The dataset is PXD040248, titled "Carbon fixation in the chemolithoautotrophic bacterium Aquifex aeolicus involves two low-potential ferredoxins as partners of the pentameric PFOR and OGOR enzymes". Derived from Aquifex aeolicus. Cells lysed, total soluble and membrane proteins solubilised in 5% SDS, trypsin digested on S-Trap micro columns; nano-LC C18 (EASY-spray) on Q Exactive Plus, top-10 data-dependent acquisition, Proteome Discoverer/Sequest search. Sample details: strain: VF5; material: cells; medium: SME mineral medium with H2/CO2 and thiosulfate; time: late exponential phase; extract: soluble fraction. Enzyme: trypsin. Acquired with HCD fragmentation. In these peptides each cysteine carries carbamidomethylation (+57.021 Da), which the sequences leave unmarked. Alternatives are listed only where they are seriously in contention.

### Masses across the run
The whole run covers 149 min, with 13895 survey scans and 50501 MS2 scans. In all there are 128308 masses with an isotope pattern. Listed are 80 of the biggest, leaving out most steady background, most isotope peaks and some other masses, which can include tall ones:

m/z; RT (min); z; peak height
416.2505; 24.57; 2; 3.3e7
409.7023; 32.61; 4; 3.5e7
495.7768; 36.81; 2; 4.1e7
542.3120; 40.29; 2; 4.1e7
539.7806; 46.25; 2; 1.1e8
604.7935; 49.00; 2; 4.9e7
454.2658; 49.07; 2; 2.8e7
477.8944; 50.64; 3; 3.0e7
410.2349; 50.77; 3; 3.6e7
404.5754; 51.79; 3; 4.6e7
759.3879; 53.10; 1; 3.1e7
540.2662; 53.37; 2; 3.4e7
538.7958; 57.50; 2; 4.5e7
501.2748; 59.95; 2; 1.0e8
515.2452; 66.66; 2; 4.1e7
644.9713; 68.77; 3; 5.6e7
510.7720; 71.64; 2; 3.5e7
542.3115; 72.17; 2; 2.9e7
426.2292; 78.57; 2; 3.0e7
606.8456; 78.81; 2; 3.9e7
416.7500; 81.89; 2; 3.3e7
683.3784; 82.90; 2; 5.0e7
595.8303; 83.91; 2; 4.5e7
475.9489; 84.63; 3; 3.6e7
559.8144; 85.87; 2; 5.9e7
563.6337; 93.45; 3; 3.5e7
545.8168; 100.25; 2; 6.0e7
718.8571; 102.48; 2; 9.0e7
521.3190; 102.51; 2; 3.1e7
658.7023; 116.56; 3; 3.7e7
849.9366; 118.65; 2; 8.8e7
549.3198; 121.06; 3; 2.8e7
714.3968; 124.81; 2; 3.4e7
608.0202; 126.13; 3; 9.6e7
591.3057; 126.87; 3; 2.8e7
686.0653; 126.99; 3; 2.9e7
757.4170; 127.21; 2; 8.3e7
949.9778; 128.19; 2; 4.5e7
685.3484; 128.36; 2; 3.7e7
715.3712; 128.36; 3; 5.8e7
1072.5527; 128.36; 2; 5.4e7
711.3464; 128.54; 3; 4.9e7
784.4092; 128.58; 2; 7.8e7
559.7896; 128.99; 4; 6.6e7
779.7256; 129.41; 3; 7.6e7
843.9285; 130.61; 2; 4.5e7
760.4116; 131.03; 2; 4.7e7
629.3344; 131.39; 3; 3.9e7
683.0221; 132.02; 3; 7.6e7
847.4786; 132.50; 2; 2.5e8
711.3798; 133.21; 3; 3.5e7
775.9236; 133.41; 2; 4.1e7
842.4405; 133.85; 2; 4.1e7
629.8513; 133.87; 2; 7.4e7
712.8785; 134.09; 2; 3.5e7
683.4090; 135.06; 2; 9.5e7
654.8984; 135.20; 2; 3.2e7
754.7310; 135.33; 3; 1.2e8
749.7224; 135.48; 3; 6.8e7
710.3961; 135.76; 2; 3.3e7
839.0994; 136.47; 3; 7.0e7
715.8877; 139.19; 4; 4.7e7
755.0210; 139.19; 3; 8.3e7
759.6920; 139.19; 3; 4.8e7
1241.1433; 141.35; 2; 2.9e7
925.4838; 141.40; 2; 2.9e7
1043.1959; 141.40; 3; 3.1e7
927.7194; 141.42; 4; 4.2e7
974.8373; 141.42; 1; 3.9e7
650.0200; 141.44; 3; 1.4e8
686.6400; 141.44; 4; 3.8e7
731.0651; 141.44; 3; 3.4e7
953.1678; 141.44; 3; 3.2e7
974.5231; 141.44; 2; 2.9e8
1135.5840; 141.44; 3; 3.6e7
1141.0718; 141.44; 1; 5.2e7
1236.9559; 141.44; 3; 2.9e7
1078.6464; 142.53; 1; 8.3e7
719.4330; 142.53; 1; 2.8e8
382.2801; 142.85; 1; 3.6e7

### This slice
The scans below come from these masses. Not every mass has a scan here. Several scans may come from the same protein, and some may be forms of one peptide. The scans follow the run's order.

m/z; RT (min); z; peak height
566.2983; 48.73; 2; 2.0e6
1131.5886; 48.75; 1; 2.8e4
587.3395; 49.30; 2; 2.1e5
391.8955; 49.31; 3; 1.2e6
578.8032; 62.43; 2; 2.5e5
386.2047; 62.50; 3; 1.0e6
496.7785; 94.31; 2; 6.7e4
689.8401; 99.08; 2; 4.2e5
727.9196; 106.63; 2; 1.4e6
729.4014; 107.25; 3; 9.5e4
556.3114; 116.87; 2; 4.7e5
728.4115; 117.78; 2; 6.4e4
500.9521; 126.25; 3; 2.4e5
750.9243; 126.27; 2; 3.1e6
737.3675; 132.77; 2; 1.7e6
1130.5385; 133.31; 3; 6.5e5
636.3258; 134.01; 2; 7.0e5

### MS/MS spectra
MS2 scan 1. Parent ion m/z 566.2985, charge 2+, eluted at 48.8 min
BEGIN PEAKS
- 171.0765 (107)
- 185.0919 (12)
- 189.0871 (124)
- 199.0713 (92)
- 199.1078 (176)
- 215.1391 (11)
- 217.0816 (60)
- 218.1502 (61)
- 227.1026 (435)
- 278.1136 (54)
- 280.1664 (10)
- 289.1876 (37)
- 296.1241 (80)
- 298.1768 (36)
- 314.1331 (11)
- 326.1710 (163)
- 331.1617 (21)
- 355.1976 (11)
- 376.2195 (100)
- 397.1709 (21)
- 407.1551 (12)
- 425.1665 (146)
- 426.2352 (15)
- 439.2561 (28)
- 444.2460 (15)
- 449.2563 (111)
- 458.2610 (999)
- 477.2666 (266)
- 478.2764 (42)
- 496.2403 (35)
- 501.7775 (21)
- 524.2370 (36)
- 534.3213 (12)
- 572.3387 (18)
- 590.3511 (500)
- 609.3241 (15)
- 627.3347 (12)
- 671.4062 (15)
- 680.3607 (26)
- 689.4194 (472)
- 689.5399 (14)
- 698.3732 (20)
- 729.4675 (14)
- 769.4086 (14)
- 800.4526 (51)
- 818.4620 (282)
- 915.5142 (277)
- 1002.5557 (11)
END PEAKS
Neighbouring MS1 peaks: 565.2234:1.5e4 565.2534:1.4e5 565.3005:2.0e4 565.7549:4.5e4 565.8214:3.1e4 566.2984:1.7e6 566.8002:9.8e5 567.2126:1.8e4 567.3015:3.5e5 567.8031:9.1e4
Annotation: 218.1502 is y2, 289.1876 is y3, 376.2195 is y4, 477.2666 is y5, 590.3511 is y6, 689.4194 is y7, 818.4620 is y8, 915.5142 is y9, 458.2610 is y9(2+), 1002.5557 is y10, 501.7775 is y10(2+), 217.0816 is b2, 314.1331 is b3, 572.3387 is y6-18, 671.4062 is y7-18, 800.4526 is y8-18, 449.2563 is y9-18(2+), 199.0713 is b2-18, 296.1241 is b3-18, 425.1665 is b4-18, 524.2370 is b5-18, 189.0871 is a2, 185.0919 is int SP, 199.1078 is int PE-28, 215.1391 is int LT, 227.1026 is int PE, 326.1710 is int PEV, 331.1617 is int TSAA, 439.2561 is int PEVL, 627.3347 is int PEVLTS
Rank 1: ESPEVLTSAAK, very high, 99%

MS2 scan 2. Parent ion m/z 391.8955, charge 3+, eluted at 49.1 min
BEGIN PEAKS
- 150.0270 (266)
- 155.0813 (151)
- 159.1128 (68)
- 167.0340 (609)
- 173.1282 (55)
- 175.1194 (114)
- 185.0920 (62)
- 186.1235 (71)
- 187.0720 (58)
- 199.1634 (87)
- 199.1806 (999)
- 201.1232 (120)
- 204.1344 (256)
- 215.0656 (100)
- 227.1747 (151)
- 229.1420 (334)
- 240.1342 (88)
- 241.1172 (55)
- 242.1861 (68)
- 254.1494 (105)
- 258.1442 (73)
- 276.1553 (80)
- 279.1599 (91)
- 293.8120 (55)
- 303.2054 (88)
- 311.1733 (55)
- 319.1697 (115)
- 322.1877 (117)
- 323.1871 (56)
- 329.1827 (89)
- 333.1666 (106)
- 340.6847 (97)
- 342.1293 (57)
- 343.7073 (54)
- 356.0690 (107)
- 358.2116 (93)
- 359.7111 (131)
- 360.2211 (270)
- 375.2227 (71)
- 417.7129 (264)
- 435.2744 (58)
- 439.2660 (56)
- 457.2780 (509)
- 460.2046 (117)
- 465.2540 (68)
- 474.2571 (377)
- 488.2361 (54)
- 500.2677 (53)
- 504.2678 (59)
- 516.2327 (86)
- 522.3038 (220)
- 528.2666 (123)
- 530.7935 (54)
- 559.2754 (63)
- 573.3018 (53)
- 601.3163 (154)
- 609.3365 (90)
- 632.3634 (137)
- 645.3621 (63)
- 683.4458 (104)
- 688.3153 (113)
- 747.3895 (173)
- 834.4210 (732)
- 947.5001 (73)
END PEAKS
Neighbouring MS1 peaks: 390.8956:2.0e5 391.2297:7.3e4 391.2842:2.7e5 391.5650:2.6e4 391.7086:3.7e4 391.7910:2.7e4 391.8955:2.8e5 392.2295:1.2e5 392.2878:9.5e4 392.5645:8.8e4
Annotation: 276.1553 is y2, 375.2227 is y3, 504.2678 is y4, 632.3634 is y5, 747.3895 is y6, 834.4210 is y7, 417.7129 is y7(2+), 947.5001 is y8, 474.2571 is y8(2+), 530.7935 is y9(2+), 227.1747 is b2, 258.1442 is y2-18, 465.2540 is y8-18(2+), 199.1806 is a2, 460.2046 is int SDKE
Rank 1: LIISDKEVEK, very high, 99%
Apparently also in the isolation window: IKETELPGVGK (3+), giving 204.1344 is y2, 242.1861 is b2, 303.2054 is y3, 360.2211 is y4, 457.2780 is y5, 601.3163 is b5

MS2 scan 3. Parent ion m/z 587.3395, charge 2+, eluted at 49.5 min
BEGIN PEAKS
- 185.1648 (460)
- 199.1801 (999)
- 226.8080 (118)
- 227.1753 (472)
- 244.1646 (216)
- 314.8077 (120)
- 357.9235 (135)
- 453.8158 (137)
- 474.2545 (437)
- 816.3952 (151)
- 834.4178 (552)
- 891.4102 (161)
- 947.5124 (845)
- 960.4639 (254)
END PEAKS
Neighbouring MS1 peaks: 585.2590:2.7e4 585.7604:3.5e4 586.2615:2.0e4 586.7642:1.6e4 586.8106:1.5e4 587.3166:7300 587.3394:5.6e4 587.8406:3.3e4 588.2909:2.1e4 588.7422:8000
The same neutral mass as scan 2, in a different charge state and at about the same time. Shared peaks include that scan's b2, y7, y8 and y8(2+).
Annotation: 834.4178 is y7, 947.5124 is y8, 474.2545 is y8(2+), 227.1753 is b2, 816.3952 is y7-18, 199.1801 is a2
Rank 1: LIISDKEVEK, low, 60%

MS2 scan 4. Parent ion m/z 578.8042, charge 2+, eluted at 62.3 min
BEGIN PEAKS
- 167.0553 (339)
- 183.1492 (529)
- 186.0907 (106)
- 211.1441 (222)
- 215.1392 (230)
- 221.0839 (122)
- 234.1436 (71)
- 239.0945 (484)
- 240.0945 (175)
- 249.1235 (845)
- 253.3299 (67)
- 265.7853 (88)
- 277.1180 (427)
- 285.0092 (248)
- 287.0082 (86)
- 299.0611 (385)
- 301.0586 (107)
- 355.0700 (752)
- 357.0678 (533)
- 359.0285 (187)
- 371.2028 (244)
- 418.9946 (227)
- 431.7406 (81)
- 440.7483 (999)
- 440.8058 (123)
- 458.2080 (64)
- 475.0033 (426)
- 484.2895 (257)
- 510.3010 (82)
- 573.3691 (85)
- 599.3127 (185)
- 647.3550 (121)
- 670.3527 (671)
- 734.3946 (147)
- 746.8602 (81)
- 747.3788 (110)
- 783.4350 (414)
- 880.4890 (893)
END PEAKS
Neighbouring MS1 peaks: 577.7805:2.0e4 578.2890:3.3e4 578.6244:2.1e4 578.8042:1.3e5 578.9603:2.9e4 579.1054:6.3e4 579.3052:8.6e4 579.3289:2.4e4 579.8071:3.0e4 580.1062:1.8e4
Annotation: 234.1436 is y2, 371.2028 is y3, 484.2895 is y4, 599.3127 is y5, 670.3527 is y6, 783.4350 is y7, 880.4890 is y8, 440.7483 is y8(2+), 277.1180 is b2, 431.7406 is y8-18(2+), 249.1235 is a2, 183.1492 is int PL-28, 211.1441 is int PL, 647.3550 is int PLADIH
Rank 1: FEPLADIHSK, very high, 99%

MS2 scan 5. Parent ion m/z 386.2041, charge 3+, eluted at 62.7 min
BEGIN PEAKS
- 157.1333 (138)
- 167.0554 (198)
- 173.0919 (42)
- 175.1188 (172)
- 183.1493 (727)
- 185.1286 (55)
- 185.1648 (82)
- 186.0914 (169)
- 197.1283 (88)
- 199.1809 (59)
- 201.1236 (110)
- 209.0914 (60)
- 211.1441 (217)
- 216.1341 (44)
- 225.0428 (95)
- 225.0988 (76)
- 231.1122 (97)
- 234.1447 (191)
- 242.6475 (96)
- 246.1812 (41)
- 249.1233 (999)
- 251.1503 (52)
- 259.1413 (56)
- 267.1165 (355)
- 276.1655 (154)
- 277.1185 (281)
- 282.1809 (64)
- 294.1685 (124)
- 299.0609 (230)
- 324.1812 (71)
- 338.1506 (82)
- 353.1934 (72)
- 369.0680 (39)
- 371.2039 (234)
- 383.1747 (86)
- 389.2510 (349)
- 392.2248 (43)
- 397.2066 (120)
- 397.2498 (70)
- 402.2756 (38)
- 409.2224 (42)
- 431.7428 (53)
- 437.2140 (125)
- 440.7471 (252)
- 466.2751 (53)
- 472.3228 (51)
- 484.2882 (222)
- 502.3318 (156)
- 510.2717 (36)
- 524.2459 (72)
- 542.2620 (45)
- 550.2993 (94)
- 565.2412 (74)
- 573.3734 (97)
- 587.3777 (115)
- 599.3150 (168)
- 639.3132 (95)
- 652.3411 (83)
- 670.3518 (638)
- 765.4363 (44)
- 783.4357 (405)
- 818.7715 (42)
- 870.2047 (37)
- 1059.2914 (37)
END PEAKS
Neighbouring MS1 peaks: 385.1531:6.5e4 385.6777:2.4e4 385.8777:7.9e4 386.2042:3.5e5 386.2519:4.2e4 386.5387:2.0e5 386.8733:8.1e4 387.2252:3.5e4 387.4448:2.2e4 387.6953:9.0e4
The same neutral mass as scan 4, at another charge and at about the same time. Recurring here: that scan's b2, y2, y3, y4, y5, y6, y7 and y8(2+).
Annotation: 234.1447 is y2, 371.2039 is y3, 484.2882 is y4, 242.6475 is y4(2+), 599.3150 is y5, 670.3518 is y6, 783.4357 is y7, 392.2248 is y7(2+), 440.7471 is y8(2+), 294.1685 is y8(3+), 277.1185 is b2, 216.1341 is y2-18, 353.1934 is y3-18, 466.2751 is y4-18, 652.3411 is y6-18, 431.7428 is y8-18(2+), 249.1233 is a2, 157.1333 is int LA-28, 183.1493 is int PL-28, 185.1286 is int LA, 211.1441 is int PL, 225.0988 is int HS, 251.1503 is int IH, 282.1809 is int PLA, 397.2066 is int PLAD, 437.2140 is int ADIH
Rank 1: FEPLADIHSK, very high, 99%

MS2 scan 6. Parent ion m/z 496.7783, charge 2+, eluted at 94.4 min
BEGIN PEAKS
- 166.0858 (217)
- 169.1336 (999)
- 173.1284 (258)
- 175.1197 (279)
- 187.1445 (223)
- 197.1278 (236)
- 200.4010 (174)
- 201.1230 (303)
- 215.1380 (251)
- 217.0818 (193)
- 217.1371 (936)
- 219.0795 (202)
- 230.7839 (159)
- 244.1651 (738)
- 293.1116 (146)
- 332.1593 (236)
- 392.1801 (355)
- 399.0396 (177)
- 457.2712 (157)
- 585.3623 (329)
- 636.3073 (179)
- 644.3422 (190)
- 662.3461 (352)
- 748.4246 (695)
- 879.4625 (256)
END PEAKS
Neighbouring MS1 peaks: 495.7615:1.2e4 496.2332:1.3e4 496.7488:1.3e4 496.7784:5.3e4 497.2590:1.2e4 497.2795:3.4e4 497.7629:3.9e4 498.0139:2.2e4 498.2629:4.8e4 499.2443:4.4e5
Annotation: 244.1651 is y2, 585.3623 is y5, 748.4246 is y6, 879.4625 is y7, 636.3073 is b5, 217.1371 is a2, 392.1801 is int YVE
Rank 1: IMYVELPK, very high, 99%

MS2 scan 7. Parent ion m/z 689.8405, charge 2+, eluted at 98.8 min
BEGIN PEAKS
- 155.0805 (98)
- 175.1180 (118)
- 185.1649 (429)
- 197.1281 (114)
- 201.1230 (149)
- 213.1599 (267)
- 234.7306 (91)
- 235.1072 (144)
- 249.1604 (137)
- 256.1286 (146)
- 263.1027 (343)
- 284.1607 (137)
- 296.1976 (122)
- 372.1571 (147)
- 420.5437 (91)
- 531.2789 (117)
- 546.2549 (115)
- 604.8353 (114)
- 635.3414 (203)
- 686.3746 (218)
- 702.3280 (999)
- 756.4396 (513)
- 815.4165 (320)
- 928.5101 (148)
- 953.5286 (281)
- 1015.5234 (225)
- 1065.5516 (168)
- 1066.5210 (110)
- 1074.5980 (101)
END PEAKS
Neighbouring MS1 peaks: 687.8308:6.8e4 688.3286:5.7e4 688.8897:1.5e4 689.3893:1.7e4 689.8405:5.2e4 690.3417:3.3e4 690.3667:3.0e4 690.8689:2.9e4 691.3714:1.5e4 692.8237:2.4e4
Annotation: 702.3280 is y6, 815.4165 is y7, 928.5101 is y8, 1015.5234 is y9, 263.1027 is b2, 201.1230 is y2-17, 546.2549 is b5-18, 235.1072 is a2
Rank 1: FDTSLLPEEEAK, high, 90%

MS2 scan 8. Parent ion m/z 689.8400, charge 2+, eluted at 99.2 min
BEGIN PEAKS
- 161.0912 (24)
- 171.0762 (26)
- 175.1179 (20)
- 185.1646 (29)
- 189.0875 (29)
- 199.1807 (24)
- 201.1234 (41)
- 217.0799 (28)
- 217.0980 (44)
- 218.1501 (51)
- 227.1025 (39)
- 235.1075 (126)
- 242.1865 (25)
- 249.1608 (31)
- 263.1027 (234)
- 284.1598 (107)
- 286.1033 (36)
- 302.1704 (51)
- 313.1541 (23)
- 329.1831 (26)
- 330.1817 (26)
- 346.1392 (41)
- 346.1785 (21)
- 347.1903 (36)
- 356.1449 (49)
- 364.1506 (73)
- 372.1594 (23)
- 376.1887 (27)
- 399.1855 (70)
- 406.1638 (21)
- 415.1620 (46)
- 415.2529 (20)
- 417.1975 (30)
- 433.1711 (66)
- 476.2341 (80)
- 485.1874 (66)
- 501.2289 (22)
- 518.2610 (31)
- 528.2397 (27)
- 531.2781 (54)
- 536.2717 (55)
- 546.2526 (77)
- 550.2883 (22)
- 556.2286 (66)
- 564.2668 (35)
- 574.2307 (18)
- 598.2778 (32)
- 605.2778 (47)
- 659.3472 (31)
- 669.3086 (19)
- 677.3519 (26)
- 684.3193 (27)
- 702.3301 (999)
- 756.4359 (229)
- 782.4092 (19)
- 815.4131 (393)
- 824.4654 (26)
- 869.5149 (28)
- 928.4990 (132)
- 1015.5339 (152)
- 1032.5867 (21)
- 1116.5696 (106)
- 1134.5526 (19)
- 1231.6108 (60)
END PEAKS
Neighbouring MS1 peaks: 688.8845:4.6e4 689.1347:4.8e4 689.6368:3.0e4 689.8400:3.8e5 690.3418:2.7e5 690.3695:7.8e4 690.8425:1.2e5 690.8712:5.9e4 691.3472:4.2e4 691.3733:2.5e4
Same precursor as scan 7 and at about the same time. The peaks in common include that scan's b2, y6, y7, y8 and y9.
Annotation: 218.1501 is y2, 347.1903 is y3, 476.2341 is y4, 605.2778 is y5, 702.3301 is y6, 815.4131 is y7, 928.4990 is y8, 1015.5339 is y9, 1116.5696 is y10, 1231.6108 is y11, 263.1027 is b2, 364.1506 is b3, 564.2668 is b5, 677.3519 is b6, 201.1234 is y2-17, 329.1831 is y3-18, 684.3193 is y6-18, 346.1392 is b3-18, 433.1711 is b4-18, 546.2526 is b5-18, 235.1075 is a2, 536.2717 is a5, 161.0912 is int TS-28, 171.0762 is int TS-18, 189.0875 is int TS, 217.0799 is int DT, 227.1025 is int PE, 284.1598 is int TSL-18, 302.1704 is int TSL, 356.1449 is int PEE, 415.2529 is int TSLL, 417.1975 is int DTSL, 485.1874 is int PEEE, 556.2286 is int PEEEA
Rank 1: FDTSLLPEEEAK, very high, 99%

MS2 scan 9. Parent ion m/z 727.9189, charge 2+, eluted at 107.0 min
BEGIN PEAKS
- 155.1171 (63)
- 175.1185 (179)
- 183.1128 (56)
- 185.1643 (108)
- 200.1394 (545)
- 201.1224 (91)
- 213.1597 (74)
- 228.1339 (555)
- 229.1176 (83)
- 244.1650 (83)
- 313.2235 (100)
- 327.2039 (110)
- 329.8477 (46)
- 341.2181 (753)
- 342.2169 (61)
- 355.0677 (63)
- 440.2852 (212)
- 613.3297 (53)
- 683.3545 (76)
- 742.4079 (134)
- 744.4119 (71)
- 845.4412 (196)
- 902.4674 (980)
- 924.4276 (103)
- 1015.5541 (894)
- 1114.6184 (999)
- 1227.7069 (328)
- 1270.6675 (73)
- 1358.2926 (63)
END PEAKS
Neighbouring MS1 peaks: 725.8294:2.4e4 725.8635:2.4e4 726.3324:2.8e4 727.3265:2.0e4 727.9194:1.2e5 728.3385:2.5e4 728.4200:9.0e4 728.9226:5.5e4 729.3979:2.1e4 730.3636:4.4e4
Annotation: 175.1185 is y1, 845.4412 is y7, 902.4674 is y8, 1015.5541 is y9, 1114.6184 is y10, 1227.7069 is y11, 228.1339 is b2, 341.2181 is b3, 440.2852 is b4, 613.3297 is y5-17, 200.1394 is a2, 313.2235 is a3, 185.1643 is int IV-28, 213.1597 is int IV
Rank 1: NLIVIGTNNEIVR, very high, 99%

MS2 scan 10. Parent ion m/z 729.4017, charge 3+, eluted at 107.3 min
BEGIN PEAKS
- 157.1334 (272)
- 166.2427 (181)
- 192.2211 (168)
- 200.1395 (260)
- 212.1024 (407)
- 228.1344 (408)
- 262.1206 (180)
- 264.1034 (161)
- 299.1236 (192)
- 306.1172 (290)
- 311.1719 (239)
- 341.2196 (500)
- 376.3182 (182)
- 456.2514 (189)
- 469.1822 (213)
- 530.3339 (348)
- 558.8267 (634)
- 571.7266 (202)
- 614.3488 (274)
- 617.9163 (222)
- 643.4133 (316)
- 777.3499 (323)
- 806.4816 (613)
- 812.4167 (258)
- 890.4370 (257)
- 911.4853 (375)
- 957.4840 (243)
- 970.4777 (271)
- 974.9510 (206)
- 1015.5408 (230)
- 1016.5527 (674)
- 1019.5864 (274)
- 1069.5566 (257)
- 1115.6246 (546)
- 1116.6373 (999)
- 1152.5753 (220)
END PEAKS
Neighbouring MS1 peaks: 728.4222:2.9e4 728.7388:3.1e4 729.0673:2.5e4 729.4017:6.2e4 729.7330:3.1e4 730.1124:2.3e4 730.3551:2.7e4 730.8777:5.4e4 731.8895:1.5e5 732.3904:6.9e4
Annotation: 530.3339 is y5, 643.4133 is y6, 806.4816 is y7, 1019.5864 is y9, 1116.6373 is y10, 558.8267 is y10(2+), 970.4777 is b10, 1069.5566 is b11, 228.1344 is a3, 311.1719 is int VPN
Rank 1: GTPAETKDVAVPNVYIVVGQK via the M+1 peak, high, 90%

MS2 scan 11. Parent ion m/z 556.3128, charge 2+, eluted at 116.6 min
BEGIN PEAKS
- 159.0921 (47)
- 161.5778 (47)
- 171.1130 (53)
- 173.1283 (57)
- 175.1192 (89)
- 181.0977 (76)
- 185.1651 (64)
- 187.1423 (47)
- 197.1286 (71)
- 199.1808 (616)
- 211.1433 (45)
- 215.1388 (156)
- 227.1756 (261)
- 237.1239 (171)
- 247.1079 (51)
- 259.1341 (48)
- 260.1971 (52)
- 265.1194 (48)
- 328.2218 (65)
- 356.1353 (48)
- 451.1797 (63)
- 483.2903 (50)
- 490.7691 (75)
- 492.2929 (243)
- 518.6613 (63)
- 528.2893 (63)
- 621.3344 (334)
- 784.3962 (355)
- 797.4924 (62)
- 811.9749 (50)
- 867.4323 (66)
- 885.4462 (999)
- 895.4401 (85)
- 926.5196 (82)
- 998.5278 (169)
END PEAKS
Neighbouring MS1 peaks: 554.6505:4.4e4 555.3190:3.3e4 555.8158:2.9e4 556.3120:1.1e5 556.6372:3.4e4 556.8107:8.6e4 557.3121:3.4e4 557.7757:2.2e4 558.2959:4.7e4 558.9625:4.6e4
Annotation: 175.1192 is y1, 492.2929 is y4, 621.3344 is y5, 784.3962 is y6, 885.4462 is y7, 998.5278 is y8, 227.1756 is b2, 328.2218 is b3, 867.4323 is y7-18, 490.7691 is y8-18(2+), 199.1808 is a2, 171.1130 is int GI, 187.1423 is int LT-28, 197.1286 is int LT-18, 215.1388 is int LT, 237.1239 is int TY-28, 247.1079 is int TY-18, 265.1194 is int TY, 451.1797 is int TYEG
Rank 1: LLTYEGIFR, very high, 99%

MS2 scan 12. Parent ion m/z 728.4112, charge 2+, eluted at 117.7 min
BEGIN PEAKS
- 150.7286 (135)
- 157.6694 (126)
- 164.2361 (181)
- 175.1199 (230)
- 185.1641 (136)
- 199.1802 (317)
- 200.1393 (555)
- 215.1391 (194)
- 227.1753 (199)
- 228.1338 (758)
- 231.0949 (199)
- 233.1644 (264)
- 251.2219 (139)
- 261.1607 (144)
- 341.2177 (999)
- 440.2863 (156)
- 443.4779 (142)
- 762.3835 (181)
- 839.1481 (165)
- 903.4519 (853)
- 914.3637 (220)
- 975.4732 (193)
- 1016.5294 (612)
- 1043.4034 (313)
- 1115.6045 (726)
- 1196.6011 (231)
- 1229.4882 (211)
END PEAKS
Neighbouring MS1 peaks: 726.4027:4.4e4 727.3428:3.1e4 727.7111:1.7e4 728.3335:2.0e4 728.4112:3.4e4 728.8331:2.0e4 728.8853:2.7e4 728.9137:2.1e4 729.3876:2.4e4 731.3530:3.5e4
Relative to scan 9, this peptide measures about 0.98 Da heavier. Shared peaks include that scan's b2, b3, b4 and y1. Shifted by that mass: scan 9's y8 to 903.4519, y9 to 1016.5294, y10 to 1115.6045.
Annotation: 175.1199 is y1, 903.4519 is y8, 1016.5294 is y9, 1115.6045 is y10, 228.1338 is b2, 341.2177 is b3, 440.2863 is b4, 200.1393 is a2, 199.1802 is int LI-28, 227.1753 is int LI
Rank 1: NLIVIGTNN(+0.98)EIVR, low, 50%; alternatively NLIVIGTN(+0.98)NEIVR, very low, 35%
These differ only in where the modification sits.

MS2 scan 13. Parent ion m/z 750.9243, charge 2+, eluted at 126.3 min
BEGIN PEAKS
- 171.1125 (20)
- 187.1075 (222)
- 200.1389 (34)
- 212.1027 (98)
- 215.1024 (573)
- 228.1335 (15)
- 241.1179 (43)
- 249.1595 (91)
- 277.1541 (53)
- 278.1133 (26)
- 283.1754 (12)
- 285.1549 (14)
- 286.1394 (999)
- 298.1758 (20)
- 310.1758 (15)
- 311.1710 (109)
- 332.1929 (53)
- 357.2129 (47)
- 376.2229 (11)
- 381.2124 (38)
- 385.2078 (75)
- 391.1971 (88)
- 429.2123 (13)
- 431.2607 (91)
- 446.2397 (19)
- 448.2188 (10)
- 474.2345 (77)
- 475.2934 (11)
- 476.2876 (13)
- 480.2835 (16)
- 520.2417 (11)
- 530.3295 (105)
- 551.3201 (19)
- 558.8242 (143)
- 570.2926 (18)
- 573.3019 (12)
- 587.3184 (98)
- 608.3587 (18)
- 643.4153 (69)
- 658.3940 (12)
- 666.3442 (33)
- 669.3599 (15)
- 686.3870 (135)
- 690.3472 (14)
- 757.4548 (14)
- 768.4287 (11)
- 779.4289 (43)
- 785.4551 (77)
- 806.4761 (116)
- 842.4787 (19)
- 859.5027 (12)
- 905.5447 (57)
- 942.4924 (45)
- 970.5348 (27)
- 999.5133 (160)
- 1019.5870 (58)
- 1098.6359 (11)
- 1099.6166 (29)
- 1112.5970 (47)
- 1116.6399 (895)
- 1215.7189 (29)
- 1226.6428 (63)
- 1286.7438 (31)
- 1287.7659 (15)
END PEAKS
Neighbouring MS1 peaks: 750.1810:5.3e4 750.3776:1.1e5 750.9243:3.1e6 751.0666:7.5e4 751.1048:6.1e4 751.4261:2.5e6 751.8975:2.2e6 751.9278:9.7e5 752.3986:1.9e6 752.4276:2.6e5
Annotation: 332.1929 is y3, 431.2607 is y4, 530.3295 is y5, 643.4153 is y6, 806.4761 is y7, 905.5447 is y8, 1019.5870 is y9, 1116.6399 is y10, 558.8242 is y10(2+), 1215.7189 is y11, 608.3587 is y11(2+), 1286.7438 is y12, 215.1024 is b2, 286.1394 is b3, 385.2078 is b4, 1099.6166 is y10-17, 187.1075 is a2, 357.2129 is a4, 171.1125 is int VA, 212.1027 is int PN, 285.1549 is int VGQ, 311.1710 is int VPN, 376.2229 is int VYI, 474.2345 is int PNVY, 475.2934 is int VYIV, 587.3184 is int PNVYI, 686.3870 is int PNVYIV
Rank 1: DVAVPNVYIVVGQK, very high, 99%
Apparently also in the isolation window: LYNLGYIDAVAYK (2+), giving 277.1541 is b2, 310.1758 is y2, 381.2124 is y3, 391.1971 is b3, 480.2835 is y4, 551.3201 is y5, 666.3442 is y6, 779.4289 is y7, 942.4924 is y8, 999.5133 is y9, 1112.5970 is y10, 1226.6428 is y11

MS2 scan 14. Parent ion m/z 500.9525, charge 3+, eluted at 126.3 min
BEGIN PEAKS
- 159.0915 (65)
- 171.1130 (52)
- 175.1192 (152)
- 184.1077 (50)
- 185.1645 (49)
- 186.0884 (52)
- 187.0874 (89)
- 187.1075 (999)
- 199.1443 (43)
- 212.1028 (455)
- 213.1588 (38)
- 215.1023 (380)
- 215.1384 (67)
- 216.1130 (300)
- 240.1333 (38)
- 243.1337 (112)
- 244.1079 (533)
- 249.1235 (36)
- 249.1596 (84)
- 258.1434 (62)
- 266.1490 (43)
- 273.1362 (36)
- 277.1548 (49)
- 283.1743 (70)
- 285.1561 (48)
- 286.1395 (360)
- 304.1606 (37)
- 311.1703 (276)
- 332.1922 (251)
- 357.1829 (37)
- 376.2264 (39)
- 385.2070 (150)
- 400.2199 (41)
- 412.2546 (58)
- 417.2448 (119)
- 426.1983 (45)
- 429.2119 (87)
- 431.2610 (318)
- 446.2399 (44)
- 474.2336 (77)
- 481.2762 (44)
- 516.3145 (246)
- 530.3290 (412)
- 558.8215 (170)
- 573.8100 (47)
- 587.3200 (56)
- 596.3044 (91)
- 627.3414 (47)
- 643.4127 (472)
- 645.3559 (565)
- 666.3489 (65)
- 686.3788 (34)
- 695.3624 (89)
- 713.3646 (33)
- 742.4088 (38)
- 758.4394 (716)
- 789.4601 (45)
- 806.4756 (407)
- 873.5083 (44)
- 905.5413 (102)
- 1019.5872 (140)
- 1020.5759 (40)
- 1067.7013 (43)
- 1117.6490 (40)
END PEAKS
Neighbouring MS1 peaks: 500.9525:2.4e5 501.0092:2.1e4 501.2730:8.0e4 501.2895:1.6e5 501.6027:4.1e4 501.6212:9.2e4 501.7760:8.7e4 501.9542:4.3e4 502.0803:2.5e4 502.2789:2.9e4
Same neutral mass as scan 13, in a different charge state and at about the same time. The peaks in common include scan 13's y3, y4, y5, y6, y7, y8, y9 and y10(2+).
Annotation: 332.1922 is y3, 431.2610 is y4, 530.3290 is y5, 643.4127 is y6, 806.4756 is y7, 905.5413 is y8, 1019.5872 is y9, 558.8215 is y10(2+), 215.1023 is b2, 286.1395 is b3, 385.2070 is b4, 596.3044 is b6, 187.1075 is a2, 258.1434 is a3, 171.1130 is int VA, 184.1077 is int PN-28, 185.1645 is int IV-28, 186.0884 is int GQ, 199.1443 is int VV, 212.1028 is int PN, 213.1588 is int IV, 249.1596 is int YI-28, 277.1548 is int YI, 285.1561 is int VGQ, 311.1703 is int VPN, 474.2336 is int PNVY, 587.3200 is int PNVYI
Rank 1: DVAVPNVYIVVGQK, very high, 99%
Apparently also in the isolation window: GWLEVLER (2+), giving 175.1192 is y1, 244.1079 is b2, 304.1606 is y2, 417.2448 is y3, 516.3145 is y4, 645.3559 is y5, 758.4394 is y6

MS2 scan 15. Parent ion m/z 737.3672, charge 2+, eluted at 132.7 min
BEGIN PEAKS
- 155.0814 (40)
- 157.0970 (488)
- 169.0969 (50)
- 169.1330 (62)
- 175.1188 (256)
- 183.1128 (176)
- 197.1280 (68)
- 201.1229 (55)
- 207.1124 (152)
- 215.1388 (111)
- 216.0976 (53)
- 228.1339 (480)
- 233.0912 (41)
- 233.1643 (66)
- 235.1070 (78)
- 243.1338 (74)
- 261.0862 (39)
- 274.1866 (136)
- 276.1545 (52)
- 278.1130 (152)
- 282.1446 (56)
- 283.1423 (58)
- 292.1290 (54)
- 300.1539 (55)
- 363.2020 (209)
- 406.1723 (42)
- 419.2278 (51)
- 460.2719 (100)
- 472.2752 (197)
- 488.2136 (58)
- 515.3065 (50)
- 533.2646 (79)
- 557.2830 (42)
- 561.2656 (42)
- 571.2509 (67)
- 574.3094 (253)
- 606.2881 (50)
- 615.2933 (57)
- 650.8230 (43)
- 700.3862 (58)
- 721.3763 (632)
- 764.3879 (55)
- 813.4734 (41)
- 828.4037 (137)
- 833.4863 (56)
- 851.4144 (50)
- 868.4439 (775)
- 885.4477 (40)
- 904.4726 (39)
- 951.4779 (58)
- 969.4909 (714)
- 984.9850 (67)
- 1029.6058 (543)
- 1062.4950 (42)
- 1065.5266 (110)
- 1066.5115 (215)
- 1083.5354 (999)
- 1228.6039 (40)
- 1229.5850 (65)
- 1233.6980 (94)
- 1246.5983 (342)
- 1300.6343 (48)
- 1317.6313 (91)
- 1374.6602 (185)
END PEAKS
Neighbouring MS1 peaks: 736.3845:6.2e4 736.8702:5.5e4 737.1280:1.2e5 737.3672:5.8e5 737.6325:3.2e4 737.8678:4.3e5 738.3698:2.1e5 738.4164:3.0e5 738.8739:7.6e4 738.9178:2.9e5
Annotation: 175.1188 is y1, 274.1866 is y2, 574.3094 is y4, 721.3763 is y5, 868.4439 is y6, 969.4909 is y7, 1083.5354 is y8, 1246.5983 is y9, 1317.6313 is y10, 1374.6602 is y11, 157.0970 is b2, 228.1339 is b3, 606.2881 is b6, 557.2830 is y4-17, 851.4144 is y6-17, 951.4779 is y7-18, 1065.5266 is y8-18, 1066.5115 is y8-17, 533.2646 is y8-18(2+), 615.2933 is y9-17(2+), 488.2136 is b5-17, 207.1124 is int AY-28, 216.0976 is int NT, 235.1070 is int AY, 278.1130 is int YN, 292.1290 is int GAY, 406.1723 is int GAYN
Rank 1: VGAYNTFFNWVR, very high, 99%

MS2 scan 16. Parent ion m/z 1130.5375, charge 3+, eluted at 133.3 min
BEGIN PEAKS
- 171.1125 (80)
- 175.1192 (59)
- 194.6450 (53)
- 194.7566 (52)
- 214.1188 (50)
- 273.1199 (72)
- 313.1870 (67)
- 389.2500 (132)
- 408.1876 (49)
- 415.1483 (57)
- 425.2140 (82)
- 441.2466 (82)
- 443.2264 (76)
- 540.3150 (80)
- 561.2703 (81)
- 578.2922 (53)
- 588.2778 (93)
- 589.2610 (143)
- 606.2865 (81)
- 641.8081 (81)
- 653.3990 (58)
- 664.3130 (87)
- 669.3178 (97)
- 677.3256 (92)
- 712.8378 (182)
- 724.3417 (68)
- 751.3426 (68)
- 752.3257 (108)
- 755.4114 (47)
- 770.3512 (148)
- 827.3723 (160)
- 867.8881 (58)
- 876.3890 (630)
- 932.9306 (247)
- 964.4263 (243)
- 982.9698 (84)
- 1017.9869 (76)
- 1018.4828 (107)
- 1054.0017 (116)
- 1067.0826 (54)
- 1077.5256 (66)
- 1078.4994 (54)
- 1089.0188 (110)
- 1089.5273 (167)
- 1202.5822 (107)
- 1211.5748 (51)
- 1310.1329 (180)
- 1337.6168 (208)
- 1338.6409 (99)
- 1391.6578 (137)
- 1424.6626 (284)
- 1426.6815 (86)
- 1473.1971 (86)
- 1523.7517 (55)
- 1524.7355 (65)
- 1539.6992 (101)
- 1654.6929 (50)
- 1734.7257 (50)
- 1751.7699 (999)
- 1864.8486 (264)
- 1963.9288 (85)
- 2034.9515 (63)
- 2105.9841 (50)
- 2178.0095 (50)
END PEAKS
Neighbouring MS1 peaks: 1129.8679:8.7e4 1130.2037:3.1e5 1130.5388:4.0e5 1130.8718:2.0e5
Annotation: 175.1192 is y1, 389.2500 is y3, 664.3130 is y5, 827.3723 is y6, 964.4263 is y7, 1077.5256 is y8, 1337.6168 is y10, 669.3178 is y10(2+), 712.8378 is y11(2+), 1539.6992 is y12, 770.3512 is y12(2+), 1654.6929 is y13, 1751.7699 is y14, 876.3890 is y14(2+), 1864.8486 is y15, 932.9306 is y15(2+), 2034.9515 is y17, 1017.9869 is y17(2+), 2105.9841 is y18, 1089.0188 is y19(2+), 1202.5822 is y22(2+), 1310.1329 is y24(2+), 1391.6578 is y25(2+), 1473.1971 is y26(2+), 171.1125 is b2, 443.2264 is b5, 606.2865 is b6, 1211.5748 is b12, 1424.6626 is b15, 1523.7517 is b16, 1963.9288 is b20, 1734.7257 is y14-17, 867.8881 is y14-17(2+), 425.2140 is b5-18, 588.2778 is b6-18, 589.2610 is b6-17, 751.3426 is b7-18, 752.3257 is b7-17, 578.2922 is a6, 214.1188 is int AAA, 273.1199 is int GNT, 313.1870 is int GIAA, 415.1483 is int PDDS, 1018.4828 is y17(2+) iso1, 1089.5273 is y19(2+) iso1
Rank 1: GIGNTYYSQGGIAAAVLPDDSPYLHYCDTLR via the M+2 peak, very high, 99%

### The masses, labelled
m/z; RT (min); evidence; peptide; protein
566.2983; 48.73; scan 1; ESPEVLTSAAK; aq_2175
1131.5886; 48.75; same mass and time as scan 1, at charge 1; ESPEVLTSAAK; aq_2175
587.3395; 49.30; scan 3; LIISDKEVEK (uncertain); aq_2175, if the peptide is right
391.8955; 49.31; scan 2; LIISDKEVEK; aq_2175
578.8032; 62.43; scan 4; FEPLADIHSK; aq_2175
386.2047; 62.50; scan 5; FEPLADIHSK; aq_2175
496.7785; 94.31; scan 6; IMYVELPK; aq_2175
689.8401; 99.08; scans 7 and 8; FDTSLLPEEEAK; nadB
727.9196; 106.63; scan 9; NLIVIGTNNEIVR; aq_2175
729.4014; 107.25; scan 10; GTPAETKDVAVPNVYIVVGQK via the M+1 peak; aq_2175
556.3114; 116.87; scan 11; LLTYEGIFR; nadB
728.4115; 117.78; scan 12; NLIVIGTNN(+0.98)EIVR (site uncertain); aq_2175
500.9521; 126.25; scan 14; DVAVPNVYIVVGQK; aq_2175
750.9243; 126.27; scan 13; DVAVPNVYIVVGQK; aq_2175
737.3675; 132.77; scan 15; VGAYNTFFNWVR; aq_2175
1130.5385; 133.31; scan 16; GIGNTYYSQGGIAAAVLPDDSPYLHYCDTLR via the M+2 peak; nadB
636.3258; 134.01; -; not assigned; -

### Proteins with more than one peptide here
- Scans 1, 2, 4, 5, 6, 9, 10, 12, 13, 14 and 15: 8 peptides of Uncharacterized protein aq_2175 (aq_2175, O67924). These scans cover residues 40-71, 98-107, 112-124, 172-183, 237-244 and 280-289 of its 321 residues. Scan 3 may belong here too.
- Scans 7, 8, 11 and 16: 3 peptides of L-aspartate oxidase (nadB, O66973). These scans cover residues 7-18, 48-78 and 91-99 of its 510 residues.